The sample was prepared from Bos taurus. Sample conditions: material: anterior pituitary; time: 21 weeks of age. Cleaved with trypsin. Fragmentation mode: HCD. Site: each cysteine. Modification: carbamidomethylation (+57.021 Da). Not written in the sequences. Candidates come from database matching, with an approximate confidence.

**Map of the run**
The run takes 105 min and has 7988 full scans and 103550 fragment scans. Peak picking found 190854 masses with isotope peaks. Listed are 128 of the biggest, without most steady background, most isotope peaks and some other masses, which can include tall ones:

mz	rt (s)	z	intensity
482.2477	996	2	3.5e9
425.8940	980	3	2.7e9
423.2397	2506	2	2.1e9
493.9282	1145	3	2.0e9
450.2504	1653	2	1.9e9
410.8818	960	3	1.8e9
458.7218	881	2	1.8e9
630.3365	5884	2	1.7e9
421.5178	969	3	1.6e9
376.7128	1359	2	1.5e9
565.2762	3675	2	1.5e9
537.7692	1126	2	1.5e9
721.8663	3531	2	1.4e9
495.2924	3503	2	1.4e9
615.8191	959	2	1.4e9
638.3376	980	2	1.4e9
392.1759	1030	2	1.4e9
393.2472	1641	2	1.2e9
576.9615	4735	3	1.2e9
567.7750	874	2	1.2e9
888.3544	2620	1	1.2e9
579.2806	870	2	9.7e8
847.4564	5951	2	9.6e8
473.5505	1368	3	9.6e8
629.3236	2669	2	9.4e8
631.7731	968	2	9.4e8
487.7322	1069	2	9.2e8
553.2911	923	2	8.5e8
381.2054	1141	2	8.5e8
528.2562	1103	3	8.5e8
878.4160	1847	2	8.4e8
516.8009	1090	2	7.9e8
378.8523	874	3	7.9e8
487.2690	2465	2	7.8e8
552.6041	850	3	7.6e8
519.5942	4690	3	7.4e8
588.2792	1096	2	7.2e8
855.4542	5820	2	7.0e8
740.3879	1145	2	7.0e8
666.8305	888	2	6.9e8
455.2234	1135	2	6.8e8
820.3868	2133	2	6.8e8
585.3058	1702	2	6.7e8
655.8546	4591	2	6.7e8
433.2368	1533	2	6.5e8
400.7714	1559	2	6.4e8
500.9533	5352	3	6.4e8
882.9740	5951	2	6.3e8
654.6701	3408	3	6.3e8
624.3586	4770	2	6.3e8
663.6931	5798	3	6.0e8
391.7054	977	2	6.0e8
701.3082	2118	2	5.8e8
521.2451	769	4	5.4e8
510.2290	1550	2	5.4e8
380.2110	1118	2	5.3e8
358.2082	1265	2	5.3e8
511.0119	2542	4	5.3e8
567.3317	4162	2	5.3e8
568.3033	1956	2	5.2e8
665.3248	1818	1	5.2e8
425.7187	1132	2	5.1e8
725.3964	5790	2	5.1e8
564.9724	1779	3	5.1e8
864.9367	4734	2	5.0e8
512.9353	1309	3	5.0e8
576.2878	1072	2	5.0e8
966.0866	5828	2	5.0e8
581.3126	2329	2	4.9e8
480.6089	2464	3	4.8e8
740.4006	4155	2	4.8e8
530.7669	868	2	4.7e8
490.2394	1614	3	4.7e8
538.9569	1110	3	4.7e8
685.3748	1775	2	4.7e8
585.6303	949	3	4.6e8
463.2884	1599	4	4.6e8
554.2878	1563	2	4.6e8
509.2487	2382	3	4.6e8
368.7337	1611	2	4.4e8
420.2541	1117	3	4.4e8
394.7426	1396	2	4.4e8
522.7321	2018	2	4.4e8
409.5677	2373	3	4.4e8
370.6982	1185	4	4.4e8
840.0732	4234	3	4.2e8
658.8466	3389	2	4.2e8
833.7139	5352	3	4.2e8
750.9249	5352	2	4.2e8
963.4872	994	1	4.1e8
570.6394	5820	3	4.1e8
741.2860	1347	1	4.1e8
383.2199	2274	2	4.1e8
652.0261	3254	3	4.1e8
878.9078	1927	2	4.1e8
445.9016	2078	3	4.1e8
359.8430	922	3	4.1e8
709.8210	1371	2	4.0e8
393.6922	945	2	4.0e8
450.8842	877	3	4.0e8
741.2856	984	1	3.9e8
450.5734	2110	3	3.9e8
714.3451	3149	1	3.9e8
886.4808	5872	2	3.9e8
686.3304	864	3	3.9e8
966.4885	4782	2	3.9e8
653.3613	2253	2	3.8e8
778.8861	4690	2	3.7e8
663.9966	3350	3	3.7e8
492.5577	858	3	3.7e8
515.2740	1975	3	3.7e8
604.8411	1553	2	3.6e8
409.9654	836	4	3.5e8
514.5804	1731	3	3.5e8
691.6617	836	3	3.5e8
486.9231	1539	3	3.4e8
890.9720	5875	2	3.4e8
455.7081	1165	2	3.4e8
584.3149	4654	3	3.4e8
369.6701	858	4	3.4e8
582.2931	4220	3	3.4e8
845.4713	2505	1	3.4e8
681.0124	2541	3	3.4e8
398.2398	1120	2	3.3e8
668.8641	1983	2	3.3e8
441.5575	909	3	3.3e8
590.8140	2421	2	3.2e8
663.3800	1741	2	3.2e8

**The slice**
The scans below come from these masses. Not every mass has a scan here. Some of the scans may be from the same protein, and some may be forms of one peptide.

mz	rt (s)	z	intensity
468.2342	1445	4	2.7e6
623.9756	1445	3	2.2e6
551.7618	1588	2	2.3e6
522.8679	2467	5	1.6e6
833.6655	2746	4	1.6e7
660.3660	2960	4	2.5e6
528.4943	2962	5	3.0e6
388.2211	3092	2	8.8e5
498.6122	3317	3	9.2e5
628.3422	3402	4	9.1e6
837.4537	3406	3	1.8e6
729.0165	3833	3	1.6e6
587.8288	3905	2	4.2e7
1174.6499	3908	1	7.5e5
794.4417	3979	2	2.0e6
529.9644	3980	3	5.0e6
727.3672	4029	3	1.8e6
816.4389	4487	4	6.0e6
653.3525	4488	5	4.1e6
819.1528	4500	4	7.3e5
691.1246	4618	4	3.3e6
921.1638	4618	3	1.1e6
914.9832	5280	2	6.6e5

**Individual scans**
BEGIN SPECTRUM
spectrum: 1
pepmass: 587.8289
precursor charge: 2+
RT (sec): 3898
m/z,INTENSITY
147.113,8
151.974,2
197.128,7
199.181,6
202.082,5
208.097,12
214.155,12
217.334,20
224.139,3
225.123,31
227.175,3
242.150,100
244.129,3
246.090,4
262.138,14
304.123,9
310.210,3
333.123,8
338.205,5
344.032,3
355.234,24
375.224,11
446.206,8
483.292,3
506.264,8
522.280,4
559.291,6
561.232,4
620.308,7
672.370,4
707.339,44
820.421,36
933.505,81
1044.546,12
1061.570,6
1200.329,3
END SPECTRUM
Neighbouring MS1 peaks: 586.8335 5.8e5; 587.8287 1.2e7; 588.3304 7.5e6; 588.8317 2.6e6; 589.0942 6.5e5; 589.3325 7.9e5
Top candidate: IQLISNMLDK
Probability correct: 99%
Protein: Phosphoglycerate kinase 1 (PGK1, Q3T0P6)
What each peak is: 242.150 (b2), 933.505 (y8), 707.339 (y6), 820.421 (y7), 225.123 (b2-NH3), 355.234 (b3), 262.138 (y2), 1044.546 (y9-NH3), 214.155 (a2), 375.224 (y3), 147.113 (y1), 333.123 (internal SNM), 446.206 (internal ISNM), 506.264 (y4), 620.308 (y5), 1061.570 (y9), 199.181 (internal LI-CO), 338.205 (b3-NH3), 202.082 (internal SN), 522.280 (y9-H2O²⁺), 246.090 (internal NM), 244.129 (y2-H2O), 224.139 (b2-H2O), 227.175 (internal LI)

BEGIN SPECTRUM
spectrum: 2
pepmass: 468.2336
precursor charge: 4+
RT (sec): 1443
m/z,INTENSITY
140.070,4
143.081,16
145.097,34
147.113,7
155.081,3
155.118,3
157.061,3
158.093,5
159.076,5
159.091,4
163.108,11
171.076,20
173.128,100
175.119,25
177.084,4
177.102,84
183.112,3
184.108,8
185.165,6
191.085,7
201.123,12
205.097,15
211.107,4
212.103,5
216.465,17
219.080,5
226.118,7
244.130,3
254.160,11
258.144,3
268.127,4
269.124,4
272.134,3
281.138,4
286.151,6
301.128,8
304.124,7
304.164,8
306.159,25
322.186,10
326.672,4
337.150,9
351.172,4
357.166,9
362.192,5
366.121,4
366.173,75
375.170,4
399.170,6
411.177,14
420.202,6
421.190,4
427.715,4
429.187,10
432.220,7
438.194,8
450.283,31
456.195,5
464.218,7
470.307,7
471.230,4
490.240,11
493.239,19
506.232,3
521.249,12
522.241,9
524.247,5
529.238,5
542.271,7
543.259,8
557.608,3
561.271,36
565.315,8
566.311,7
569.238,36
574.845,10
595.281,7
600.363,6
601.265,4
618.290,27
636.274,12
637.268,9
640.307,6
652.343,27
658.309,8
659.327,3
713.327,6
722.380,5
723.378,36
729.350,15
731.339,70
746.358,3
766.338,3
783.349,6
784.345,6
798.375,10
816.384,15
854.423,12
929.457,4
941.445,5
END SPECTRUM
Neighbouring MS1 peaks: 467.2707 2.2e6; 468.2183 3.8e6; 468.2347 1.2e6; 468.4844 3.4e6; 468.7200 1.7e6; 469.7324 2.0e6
Top candidate: SLERPTSSASMASDFRK
Probability correct: 99%
Protein: Sorbin and SH3 domain containing 2 (SORBS2, A0AAA9TK61)
What each peak is: 173.128 (a2), 723.378 (y6), 450.283 (y3), 652.343 (y5), 854.423 (y7), 201.123 (b2), 565.315 (y4), 147.113 (y1), 784.345 (b15²⁺), 941.445 (y8), 362.192 (y6²⁺), 471.230 (y8²⁺), 427.715 (y7²⁺), 326.672 (y5²⁺), 929.457 (b9), 506.232 (internal SDFR), 183.112 (b2-H2O)

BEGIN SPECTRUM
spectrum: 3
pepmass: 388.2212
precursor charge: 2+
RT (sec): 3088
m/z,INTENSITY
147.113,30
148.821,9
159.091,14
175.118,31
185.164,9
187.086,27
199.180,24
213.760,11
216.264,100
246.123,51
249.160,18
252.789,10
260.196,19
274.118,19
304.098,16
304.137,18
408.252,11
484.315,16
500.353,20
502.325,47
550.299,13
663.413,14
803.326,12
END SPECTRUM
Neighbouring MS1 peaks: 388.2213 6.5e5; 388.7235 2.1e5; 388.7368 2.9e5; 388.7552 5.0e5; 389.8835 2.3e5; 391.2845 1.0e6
Top candidate: unknown

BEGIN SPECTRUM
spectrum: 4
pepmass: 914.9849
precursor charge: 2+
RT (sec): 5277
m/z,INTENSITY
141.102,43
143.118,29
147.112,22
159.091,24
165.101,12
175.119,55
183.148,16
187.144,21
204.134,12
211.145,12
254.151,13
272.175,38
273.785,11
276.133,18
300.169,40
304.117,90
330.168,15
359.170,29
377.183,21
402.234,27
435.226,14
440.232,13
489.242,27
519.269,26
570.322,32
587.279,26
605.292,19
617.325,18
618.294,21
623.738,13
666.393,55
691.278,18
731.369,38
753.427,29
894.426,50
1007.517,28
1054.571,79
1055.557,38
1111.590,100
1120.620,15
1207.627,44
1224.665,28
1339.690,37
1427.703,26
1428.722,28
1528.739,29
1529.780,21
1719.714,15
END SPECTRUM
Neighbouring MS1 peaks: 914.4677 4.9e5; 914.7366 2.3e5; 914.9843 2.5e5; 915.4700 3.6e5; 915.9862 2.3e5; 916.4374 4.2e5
Top candidate: AGFTIDLGPGFSPPTPVR
Probability correct: 99%
Protein: Armadillo repeat containing X-linked 2 (ARMCX2, Q1RMT5)
What each peak is: 1111.590 (y11), 1054.571 (y10), 175.119 (y1), 666.393 (y6), 1339.690 (y13), 359.170 (b4-H2O), 753.427 (y7), 1224.665 (y12), 519.269 (y10-NH3²⁺), 587.279 (b6-H2O), 377.183 (b4), 605.292 (b6), 276.133 (b3), 330.168 (internal TID)
Probably mixed in: LWTGYSLLYLEGQER (2+), giving 300.169 (b2), 489.242 (y4), 731.369 (y6), 894.426 (y7), 1007.517 (y8), 1207.627 (y10)

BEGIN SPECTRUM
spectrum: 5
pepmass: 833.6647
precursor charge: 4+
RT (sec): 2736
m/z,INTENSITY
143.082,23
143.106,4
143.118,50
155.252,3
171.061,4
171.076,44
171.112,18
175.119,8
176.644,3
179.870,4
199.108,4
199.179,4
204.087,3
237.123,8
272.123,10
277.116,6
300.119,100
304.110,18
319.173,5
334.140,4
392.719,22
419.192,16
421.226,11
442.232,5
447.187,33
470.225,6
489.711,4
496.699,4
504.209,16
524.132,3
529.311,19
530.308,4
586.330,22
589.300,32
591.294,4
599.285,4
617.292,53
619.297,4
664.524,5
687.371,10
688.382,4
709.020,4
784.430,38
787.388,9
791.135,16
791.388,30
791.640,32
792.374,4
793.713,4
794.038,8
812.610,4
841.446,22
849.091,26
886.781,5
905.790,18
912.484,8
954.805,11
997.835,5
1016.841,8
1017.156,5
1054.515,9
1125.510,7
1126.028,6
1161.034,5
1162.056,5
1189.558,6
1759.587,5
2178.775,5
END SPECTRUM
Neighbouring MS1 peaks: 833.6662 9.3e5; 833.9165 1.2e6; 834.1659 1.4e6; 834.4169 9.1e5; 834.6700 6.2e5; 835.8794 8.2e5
Top candidate: no confident match

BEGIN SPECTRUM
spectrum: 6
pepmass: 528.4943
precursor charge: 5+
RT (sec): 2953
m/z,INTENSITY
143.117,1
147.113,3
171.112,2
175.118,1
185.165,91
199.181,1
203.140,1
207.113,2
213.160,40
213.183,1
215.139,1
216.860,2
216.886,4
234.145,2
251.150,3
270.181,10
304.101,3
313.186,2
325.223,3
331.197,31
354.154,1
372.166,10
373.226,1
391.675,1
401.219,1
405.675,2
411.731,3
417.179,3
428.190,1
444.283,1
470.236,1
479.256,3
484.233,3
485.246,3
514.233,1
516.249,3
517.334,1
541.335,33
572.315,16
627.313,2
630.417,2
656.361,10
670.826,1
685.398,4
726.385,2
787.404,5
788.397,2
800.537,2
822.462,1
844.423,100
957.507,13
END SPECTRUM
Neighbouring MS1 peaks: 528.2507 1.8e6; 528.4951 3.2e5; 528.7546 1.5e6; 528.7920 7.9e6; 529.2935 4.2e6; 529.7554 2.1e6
Top candidate: IVSRPEELREEDVGTGAGLLEIKK
Probability correct: 90%
Protein: T-complex protein 1 subunit gamma (CCT3, Q3T0K2)
What each peak is: 185.165 (a2), 213.160 (b2), 572.315 (y16³⁺), 147.113 (y1), 485.246 (b12³⁺), 630.417 (y5), 470.236 (internal SRPE), 517.334 (y4)

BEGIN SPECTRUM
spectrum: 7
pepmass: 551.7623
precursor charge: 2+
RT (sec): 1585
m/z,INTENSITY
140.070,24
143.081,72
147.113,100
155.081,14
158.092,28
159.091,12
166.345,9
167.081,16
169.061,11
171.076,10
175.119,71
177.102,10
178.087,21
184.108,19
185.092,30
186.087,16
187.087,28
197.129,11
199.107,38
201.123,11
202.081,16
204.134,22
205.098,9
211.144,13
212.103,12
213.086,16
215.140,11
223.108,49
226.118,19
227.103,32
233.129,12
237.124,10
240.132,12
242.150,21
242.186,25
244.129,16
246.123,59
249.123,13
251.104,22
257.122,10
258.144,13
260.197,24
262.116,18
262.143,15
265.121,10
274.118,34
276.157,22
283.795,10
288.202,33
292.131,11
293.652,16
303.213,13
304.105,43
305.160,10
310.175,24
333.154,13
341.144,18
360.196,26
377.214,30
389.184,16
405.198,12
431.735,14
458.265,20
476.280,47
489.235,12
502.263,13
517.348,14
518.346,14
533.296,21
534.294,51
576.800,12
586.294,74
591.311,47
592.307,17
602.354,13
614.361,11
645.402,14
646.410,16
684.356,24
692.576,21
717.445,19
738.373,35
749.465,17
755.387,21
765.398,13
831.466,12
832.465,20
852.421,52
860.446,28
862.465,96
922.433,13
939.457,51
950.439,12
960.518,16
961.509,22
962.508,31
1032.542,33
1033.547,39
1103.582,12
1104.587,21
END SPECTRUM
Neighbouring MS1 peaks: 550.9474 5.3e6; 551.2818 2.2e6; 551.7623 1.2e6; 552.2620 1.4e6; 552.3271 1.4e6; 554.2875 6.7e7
Top candidate: YSNFDVTTR
Probability correct: 99%
Protein: Iduronate 2-sulfatase (IDS, A0AAA9SE69)
What each peak is: 175.119 (y1), 852.421 (y7), 939.457 (y8), 223.108 (a2), 591.311 (y5), 476.280 (y4), 738.373 (y6), 377.214 (y3), 158.092 (y1-NH3), 251.104 (b2), 458.265 (y4-H2O), 922.433 (y8-NH3)
Probably mixed in: AASGFNAAEDAQTLRK (3+), giving 143.081 (b2), 147.113 (y1), 303.213 (y2), 517.348 (y4), 645.402 (y5), 831.466 (y7), 960.518 (y8)

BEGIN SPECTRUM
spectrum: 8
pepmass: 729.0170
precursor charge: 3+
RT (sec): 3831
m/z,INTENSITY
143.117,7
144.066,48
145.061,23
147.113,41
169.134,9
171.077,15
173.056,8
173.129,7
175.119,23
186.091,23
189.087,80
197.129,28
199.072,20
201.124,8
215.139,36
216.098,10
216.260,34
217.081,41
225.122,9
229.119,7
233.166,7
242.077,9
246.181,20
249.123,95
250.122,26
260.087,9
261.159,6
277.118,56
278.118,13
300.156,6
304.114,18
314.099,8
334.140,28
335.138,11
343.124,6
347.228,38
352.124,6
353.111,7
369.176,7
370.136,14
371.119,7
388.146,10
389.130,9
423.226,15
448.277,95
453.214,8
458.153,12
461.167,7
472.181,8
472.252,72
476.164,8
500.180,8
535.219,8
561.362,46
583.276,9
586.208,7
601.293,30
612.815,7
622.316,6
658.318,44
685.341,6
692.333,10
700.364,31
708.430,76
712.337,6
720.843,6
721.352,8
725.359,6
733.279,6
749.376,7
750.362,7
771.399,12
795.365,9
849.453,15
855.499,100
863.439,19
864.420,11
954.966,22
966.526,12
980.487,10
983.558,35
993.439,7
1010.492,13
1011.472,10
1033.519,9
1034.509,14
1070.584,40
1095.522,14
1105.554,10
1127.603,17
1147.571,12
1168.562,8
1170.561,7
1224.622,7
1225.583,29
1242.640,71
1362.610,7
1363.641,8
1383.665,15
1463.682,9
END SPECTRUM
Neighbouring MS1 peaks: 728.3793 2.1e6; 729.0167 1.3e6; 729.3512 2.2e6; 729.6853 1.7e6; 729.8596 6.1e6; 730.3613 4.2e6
Top candidate: FEGFIQTHGGTFYVEPAER
Probability correct: 99%
Protein: Disintegrin and metalloproteinase domain-containing protein 10 (ADAM10, Q10741)
What each peak is: 249.123 (a2), 472.252 (y4), 277.118 (b2), 700.364 (y6), 601.293 (y5), 1225.583 (y11), 334.140 (b3), 175.119 (y1), 954.966 (y17²⁺), 1010.492 (y8), 216.098 (internal GGT), 1463.682 (y13), 1168.562 (y10)

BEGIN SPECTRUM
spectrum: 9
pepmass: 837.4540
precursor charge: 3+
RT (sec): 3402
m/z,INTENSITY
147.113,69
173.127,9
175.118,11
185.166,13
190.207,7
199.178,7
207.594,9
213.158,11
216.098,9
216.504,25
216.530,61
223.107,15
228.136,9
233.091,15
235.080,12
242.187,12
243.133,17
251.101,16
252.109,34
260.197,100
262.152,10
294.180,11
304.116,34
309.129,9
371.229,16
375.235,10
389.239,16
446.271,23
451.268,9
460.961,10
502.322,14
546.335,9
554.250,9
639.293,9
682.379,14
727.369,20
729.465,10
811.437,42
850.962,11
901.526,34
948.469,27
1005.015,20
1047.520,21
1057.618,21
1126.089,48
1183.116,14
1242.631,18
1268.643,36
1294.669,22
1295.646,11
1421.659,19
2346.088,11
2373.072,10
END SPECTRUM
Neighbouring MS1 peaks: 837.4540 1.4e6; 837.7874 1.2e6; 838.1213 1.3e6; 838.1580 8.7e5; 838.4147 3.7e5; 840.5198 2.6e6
Relative to scan 6, this peptide measures about 128.09 Da lighter. Recurring here: that scan's b2 and y1. Shifted by that mass: that scan's y4 to 389.239 (y3 here), y5 to 502.322 (y4 here).
Top candidate: IVSRPEELREEDVGTGAGLLEIK
Probability correct: 90%
Protein: T-complex protein 1 subunit gamma (CCT3, Q3T0K2)
What each peak is: 260.197 (y2), 147.113 (y1), 1126.089 (b21²⁺), 811.437 (b7), 901.526 (y9), 948.469 (b18²⁺), 1057.618 (y11), 1005.015 (b19²⁺), 727.369 (b12²⁺), 243.133 (internal EL), 389.239 (y3), 371.229 (y3-H2O), 502.322 (y4), 682.379 (b6), 185.166 (a2), 242.187 (y2-H2O), 213.158 (b2), 451.268 (y9²⁺), 216.098 (internal GTG)

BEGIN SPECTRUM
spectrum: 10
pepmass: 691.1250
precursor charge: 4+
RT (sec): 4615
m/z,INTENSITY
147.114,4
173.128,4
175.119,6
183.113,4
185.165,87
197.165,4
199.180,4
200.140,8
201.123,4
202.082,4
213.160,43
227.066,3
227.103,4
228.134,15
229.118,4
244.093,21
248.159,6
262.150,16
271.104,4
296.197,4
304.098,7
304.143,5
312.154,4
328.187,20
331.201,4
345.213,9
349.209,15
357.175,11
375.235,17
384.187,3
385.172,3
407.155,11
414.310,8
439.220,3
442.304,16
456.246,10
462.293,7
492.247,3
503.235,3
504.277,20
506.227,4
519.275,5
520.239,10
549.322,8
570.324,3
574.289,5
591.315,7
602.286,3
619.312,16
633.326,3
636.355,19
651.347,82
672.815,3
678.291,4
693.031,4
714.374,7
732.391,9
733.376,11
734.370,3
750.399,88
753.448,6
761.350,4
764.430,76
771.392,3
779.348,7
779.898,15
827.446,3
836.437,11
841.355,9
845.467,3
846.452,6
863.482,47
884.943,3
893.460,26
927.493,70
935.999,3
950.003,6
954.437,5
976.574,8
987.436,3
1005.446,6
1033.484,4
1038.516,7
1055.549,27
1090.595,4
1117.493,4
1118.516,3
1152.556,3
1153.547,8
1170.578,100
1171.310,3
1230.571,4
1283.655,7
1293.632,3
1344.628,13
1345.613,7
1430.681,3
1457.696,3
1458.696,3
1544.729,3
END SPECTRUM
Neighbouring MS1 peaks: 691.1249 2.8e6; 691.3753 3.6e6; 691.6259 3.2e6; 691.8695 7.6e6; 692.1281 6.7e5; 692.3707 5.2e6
Top candidate: KISIPVDTSNRDTMLNIINSSITTK
Probability correct: 99%
Protein: T-complex protein 1 subunit gamma (CCT3, Q3T0K2)
What each peak is: 750.399 (y7), 863.482 (y8), 893.460 (b16²⁺), 636.355 (y6), 442.304 (b4), 349.209 (y3), 779.898 (b14²⁺), 836.437 (b15²⁺), 733.376 (y7-NH3), 732.391 (y7-H2O), 414.310 (a4), 549.322 (y5), 976.574 (y9), 714.374 (b13²⁺), 462.293 (y4), 753.448 (b7), 950.003 (b17²⁺), 846.452 (y8-NH3), 248.159 (y2), 147.114 (y1), 1090.595 (y10), 331.201 (y3-H2O), 312.154 (internal PVD), 771.392 (b14-NH3²⁺), 884.943 (b16-NH3²⁺), 845.467 (y8-H2O), 827.446 (b15-H2O²⁺)
Probably mixed in: VLDQYIFELSR (2+), giving 175.119 (y1), 213.160 (b2), 262.150 (y2), 328.187 (b3), 375.235 (y3), 456.246 (b4), 504.277 (y4), 619.312 (b5), 651.347 (y5), 764.430 (y6), 927.493 (y7), 1055.549 (y8), 1170.578 (y9), 1283.655 (y10)

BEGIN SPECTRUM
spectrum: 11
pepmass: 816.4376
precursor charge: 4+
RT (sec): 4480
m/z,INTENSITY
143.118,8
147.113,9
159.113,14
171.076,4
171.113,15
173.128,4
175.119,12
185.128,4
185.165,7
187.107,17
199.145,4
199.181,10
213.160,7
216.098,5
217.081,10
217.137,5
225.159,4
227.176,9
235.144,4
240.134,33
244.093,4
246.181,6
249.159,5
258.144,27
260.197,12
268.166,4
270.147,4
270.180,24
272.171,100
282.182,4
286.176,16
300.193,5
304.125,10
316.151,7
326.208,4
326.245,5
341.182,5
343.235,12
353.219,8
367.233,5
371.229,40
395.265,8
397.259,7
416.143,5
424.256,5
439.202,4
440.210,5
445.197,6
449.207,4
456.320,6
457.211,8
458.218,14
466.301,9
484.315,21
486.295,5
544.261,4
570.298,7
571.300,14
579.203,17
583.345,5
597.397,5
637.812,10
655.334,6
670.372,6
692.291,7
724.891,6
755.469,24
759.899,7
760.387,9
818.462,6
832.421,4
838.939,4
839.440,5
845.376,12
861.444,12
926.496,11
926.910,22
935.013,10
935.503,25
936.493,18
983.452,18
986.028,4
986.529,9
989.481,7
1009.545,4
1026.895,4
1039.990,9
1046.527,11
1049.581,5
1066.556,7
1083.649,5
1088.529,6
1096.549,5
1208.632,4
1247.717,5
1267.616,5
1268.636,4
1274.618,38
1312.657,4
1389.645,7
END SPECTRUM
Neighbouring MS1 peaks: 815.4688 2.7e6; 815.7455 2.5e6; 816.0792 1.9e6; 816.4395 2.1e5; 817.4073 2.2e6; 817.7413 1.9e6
Top candidate: SVVLMSHLGRPDGVPMPDKYSLQPVAVELK
Probability correct: 90%
Protein: Phosphoglycerate kinase 1 (PGK1, Q3T0P6)
What each peak is: 371.229 (y3-H2O), 755.469 (y7), 187.107 (b2), 286.176 (b3), 159.113 (a2), 260.197 (y2), 147.113 (y1), 986.529 (y18²⁺ 13C), 724.891 (b14²⁺), 1083.649 (y10), 839.440 (b16²⁺ 13C), 838.939 (b16²⁺), 986.028 (y18²⁺), 268.166 (b3-H2O)

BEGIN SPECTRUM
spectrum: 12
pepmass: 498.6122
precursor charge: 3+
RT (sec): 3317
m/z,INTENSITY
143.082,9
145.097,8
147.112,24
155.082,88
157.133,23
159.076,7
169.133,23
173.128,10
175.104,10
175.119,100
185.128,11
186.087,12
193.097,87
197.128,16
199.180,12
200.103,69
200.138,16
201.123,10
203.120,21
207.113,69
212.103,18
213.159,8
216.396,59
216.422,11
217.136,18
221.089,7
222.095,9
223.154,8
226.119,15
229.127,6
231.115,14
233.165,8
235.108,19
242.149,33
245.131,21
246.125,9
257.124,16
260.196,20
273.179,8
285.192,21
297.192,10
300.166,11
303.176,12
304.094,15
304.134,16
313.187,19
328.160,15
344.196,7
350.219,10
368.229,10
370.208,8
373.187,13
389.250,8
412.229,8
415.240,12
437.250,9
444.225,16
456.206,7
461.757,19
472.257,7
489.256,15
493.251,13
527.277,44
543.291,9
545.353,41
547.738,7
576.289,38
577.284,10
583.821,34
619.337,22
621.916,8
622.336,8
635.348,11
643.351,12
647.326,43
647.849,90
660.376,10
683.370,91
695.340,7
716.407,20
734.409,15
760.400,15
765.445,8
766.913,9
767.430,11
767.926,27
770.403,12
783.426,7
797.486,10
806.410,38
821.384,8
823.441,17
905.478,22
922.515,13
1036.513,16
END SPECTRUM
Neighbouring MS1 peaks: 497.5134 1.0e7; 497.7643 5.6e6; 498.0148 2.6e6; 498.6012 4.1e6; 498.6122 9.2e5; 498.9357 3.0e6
Top candidate: VLHSPSLLASWQR
Probability correct: 99%
Protein: Divergent protein kinase domain 2A (DIPK2A, E1BNC4)
What each peak is: 175.119 (y1), 647.326 (y5), 576.289 (y4), 245.131 (y3²⁺), 716.407 (b7-H2O), 489.256 (y3), 760.400 (y6), 734.409 (b7), 303.176 (y2), 350.219 (b3), 437.250 (b4), 213.159 (b2), 472.257 (y8-NH3²⁺)

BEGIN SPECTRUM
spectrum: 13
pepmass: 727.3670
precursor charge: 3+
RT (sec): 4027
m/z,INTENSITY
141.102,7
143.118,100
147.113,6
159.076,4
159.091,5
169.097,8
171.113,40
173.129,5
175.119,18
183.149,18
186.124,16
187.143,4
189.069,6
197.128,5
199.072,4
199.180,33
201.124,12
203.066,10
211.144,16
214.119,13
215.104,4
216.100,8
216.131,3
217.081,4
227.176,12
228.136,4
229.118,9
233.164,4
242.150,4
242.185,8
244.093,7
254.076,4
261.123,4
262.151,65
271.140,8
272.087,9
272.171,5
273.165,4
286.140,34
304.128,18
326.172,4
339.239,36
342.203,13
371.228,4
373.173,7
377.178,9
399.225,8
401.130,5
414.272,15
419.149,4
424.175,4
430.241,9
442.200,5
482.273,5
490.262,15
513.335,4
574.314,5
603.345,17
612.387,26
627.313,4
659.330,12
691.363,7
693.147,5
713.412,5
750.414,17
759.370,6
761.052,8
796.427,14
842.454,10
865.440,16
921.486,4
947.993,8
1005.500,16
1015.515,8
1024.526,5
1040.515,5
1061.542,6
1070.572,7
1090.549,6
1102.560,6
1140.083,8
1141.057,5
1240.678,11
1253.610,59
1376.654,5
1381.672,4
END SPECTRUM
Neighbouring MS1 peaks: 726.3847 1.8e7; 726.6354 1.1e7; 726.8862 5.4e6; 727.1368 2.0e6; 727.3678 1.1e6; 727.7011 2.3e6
Top candidate: AVDSSEPLKPYQDFIIDSR
Probability correct: 99%
Protein: CCA tRNA nucleotidyltransferase 1, mitochondrial (TRNT1, A0A3Q1MPE4)
What each peak is: 143.118 (a2), 262.151 (y2), 1253.610 (y10), 171.113 (b2), 339.239 (internal PLK), 286.140 (b3), 199.180 (internal II-CO), 175.119 (y1), 183.149 (internal PL-CO), 603.345 (y5), 750.414 (y6), 865.440 (y7), 211.144 (internal PL), 1005.500 (y17²⁺), 490.262 (y4), 796.427 (y13²⁺), 342.203 (internal IID), 227.176 (internal II), 201.124 (internal ID-CO), 203.066 (internal DS), 229.118 (internal ID), 377.178 (y3), 242.185 (internal LK), 947.993 (y16²⁺), 216.100 (internal QD-CO), 373.173 (b4), 244.093 (internal QD), 691.363 (y11²⁺), 1090.549 (precursor²⁺), 1024.526 (b10), 442.200 (b5-H2O), 199.072 (internal SE-H2O), 217.081 (internal SE), 627.313 (y10²⁺), 215.104 (internal VD), 261.123 (internal PY)
Probably mixed in: NVGLDIEAEVPAVK (2+), giving 147.113 (y1), 214.119 (b2), 271.140 (b3), 414.272 (y4), 1070.572 (y10), 1240.678 (y12)

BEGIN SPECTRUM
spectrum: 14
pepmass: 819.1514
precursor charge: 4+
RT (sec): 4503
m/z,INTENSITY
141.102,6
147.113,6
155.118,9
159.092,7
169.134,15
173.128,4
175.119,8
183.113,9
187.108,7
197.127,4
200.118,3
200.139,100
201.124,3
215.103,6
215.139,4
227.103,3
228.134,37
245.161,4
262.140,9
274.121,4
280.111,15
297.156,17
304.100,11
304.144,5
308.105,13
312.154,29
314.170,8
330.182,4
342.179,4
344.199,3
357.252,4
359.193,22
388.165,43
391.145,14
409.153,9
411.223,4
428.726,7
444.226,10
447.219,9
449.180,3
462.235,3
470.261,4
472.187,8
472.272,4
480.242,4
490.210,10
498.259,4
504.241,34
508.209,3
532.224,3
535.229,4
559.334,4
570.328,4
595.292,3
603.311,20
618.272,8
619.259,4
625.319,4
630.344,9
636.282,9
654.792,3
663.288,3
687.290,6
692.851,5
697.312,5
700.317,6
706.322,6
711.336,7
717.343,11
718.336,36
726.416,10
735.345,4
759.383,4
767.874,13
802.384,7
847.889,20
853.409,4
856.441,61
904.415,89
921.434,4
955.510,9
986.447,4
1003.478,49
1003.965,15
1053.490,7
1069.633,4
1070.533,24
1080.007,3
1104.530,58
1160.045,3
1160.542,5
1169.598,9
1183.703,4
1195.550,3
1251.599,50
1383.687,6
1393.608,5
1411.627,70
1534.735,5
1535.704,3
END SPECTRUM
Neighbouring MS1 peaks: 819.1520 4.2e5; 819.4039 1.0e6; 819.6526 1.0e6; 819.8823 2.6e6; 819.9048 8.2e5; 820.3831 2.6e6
Top candidate: TCRGPDGELHANLLCPVDVVDVPEGTLPDK
Probability correct: 99%
Protein: Iduronate 2-sulfatase (IDS, A0AAA9SE69)
What each peak is: 856.441 (y8), 1003.478 (b18²⁺), 312.154 (internal PVD), 1070.533 (y10), 359.193 (y3), 847.889 (b15²⁺), 767.874 (b14²⁺), 955.510 (y9), 630.344 (y6), 262.140 (y2), 1169.598 (y11), 314.170 (internal VDV), 472.187 (internal CPVD), 1053.490 (y10-NH3), 711.336 (b13²⁺), 428.726 (y8²⁺), 1383.687 (y13), 687.290 (b6), 147.113 (y1), 1160.542 (b21²⁺ 13C), 1534.735 (b14), 735.345 (b20³⁺), 625.319 (internal PVDVVD), 472.272 (y4), 759.383 (y7), 986.447 (b9), 411.223 (internal PVDV), 654.792 (b12²⁺), 1160.045 (b21²⁺)
Probably mixed in: NICFTVWDVGGQDK (2+), giving 228.134 (b2), 388.165 (b3), 447.219 (y4), 504.241 (y5), 535.229 (b4), 603.311 (y6), 636.282 (b5), 718.336 (y7), 904.415 (y8), 921.434 (b7), 1104.530 (y10), 1251.599 (y11), 1411.627 (y12)

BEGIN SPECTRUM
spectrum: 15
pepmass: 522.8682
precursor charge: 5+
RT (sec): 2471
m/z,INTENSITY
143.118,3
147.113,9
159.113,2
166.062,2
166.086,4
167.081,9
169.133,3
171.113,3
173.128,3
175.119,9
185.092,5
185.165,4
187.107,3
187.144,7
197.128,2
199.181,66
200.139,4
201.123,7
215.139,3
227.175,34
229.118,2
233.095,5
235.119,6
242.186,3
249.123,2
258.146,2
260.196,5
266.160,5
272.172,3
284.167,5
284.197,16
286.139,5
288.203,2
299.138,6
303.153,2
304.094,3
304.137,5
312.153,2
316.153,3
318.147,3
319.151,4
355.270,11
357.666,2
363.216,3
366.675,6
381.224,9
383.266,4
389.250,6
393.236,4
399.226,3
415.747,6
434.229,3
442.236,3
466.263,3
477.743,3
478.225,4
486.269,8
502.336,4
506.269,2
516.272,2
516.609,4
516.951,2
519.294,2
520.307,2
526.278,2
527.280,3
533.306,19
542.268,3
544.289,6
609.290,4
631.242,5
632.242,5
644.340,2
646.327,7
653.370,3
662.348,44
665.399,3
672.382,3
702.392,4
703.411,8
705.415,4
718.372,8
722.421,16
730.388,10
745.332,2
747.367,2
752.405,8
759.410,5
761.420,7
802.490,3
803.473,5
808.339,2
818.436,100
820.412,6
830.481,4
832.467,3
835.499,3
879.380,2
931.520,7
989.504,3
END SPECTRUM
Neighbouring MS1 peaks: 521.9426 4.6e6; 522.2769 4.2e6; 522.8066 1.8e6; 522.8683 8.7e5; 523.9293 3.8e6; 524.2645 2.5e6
Top candidate: DRTLPFHSVIYHEDDIKYPHK
Probability correct: 90%
Protein: Disintegrin and metalloproteinase domain-containing protein 10 (ADAM10, Q10741)
What each peak is: 730.388 (b6), 381.224 (y3), 147.113 (y1), 486.269 (b4), 820.412 (y13-NH3²⁺), 544.289 (y4), 284.167 (y2), 266.160 (y2-H2O), 393.236 (y6²⁺), 609.290 (b15³⁺), 702.392 (a6), 434.229 (b7²⁺), 363.216 (y3-H2O), 672.382 (y5), 442.236 (y7-NH3²⁺), 477.743 (b8²⁺), 527.280 (b9²⁺), 526.278 (y4-H2O)

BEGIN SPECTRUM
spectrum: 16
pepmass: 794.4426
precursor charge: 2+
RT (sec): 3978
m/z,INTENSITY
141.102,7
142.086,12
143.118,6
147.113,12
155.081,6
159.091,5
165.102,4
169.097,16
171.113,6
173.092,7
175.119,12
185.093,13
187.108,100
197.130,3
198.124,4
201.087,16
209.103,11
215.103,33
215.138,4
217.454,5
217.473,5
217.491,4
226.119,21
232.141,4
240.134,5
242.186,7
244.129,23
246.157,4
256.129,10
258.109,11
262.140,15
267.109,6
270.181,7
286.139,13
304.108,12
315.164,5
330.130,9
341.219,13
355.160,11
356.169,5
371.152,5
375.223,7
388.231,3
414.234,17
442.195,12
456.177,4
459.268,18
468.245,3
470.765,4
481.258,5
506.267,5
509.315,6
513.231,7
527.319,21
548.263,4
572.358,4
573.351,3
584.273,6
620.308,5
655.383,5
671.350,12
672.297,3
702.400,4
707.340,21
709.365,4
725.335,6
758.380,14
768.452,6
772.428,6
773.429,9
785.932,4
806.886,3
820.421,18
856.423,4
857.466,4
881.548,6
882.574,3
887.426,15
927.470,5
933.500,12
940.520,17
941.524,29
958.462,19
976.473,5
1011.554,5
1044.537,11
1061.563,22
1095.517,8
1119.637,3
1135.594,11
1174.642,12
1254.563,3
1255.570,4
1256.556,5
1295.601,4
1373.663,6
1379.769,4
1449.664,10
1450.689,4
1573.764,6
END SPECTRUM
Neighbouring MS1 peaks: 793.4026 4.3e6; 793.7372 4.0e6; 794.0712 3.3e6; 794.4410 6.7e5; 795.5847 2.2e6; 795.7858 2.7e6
Against scan 1, the neutral mass is about 413.23 Da heavier. Recurring here: that scan's y2, y3, y4, y5, y6, y7, y8 and y9. Shifted by that mass: scan 1's b2 to 655.383 (b6 here), b3 to 768.452 (b7 here).
Top candidate: VADKIQLISNMLDK
Probability correct: 99%
Protein: Phosphoglycerate kinase 1 (PGK1, Q3T0P6)
What each peak is: 244.129 (y2-H2O), 1061.563 (y9), 707.340 (y6), 527.319 (b5), 820.421 (y7), 414.234 (b4), 262.140 (y2), 286.139 (b3), 933.500 (y8), 1174.642 (y10), 147.113 (y1), 1044.537 (y9-NH3), 375.223 (y3), 143.118 (a2), 881.548 (b8), 171.113 (b2), 509.315 (b5-H2O), 768.452 (b7), 655.383 (b6), 506.267 (y4), 315.164 (internal ADK), 620.308 (y5), 785.932 (precursor-NH3²⁺)

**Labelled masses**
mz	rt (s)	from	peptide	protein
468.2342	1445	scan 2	SLERPTSSASMASDFRK	SORBS2
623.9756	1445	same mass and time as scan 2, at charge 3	SLERPTSSASMASDFRK	SORBS2
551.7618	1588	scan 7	YSNFDVTTR	IDS
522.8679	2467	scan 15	DRTLPFHSVIYHEDDIKYPHK	ADAM10
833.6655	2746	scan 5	no label	-
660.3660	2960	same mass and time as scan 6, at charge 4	IVSRPEELREEDVGTGAGLLEIKK	CCT3
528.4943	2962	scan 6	IVSRPEELREEDVGTGAGLLEIKK	CCT3
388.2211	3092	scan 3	no label	-
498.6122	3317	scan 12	VLHSPSLLASWQR	DIPK2A
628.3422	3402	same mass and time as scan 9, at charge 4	IVSRPEELREEDVGTGAGLLEIK	CCT3
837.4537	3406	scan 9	IVSRPEELREEDVGTGAGLLEIK	CCT3
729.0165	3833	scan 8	FEGFIQTHGGTFYVEPAER	ADAM10
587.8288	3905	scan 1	IQLISNMLDK	PGK1
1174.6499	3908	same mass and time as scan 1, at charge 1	IQLISNMLDK	PGK1
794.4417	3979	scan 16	VADKIQLISNMLDK	PGK1
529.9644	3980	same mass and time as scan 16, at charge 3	VADKIQLISNMLDK	PGK1
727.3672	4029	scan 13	AVDSSEPLKPYQDFIIDSR	TRNT1
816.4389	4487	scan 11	SVVLMSHLGRPDGVPMPDKYSLQPVAVELK	PGK1
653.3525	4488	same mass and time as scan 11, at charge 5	SVVLMSHLGRPDGVPMPDKYSLQPVAVELK	PGK1
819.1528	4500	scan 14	TCRGPDGELHANLLCPVDVVDVPEGTLPDK	IDS
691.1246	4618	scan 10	KISIPVDTSNRDTMLNIINSSITTK	CCT3
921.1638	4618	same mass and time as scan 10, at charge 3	KISIPVDTSNRDTMLNIINSSITTK	CCT3
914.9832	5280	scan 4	AGFTIDLGPGFSPPTPVR	ARMCX2

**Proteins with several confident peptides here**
- Scans 1, 11 and 16: 3 peptides of Phosphoglycerate kinase 1 (PGK1, Q3T0P6). These scans cover residues 57-86 and 217-230 of its 417 residues.
- Scans 6, 9 and 10: 3 peptides of T-complex protein 1 subunit gamma (CCT3, Q3T0K2). These scans cover residues 139-163 and 331-354 of its 545 residues.
- Scans 7 and 14: 2 peptides of Iduronate 2-sulfatase (IDS, A0AAA9SE69). These scans cover residues 167-196 and 345-353 of its 547 residues.
- Scans 8 and 15: 2 peptides of Disintegrin and metalloproteinase domain-containing protein 10 (ADAM10, Q10741). These scans cover residues 124-142 and 146-166 of its 748 residues.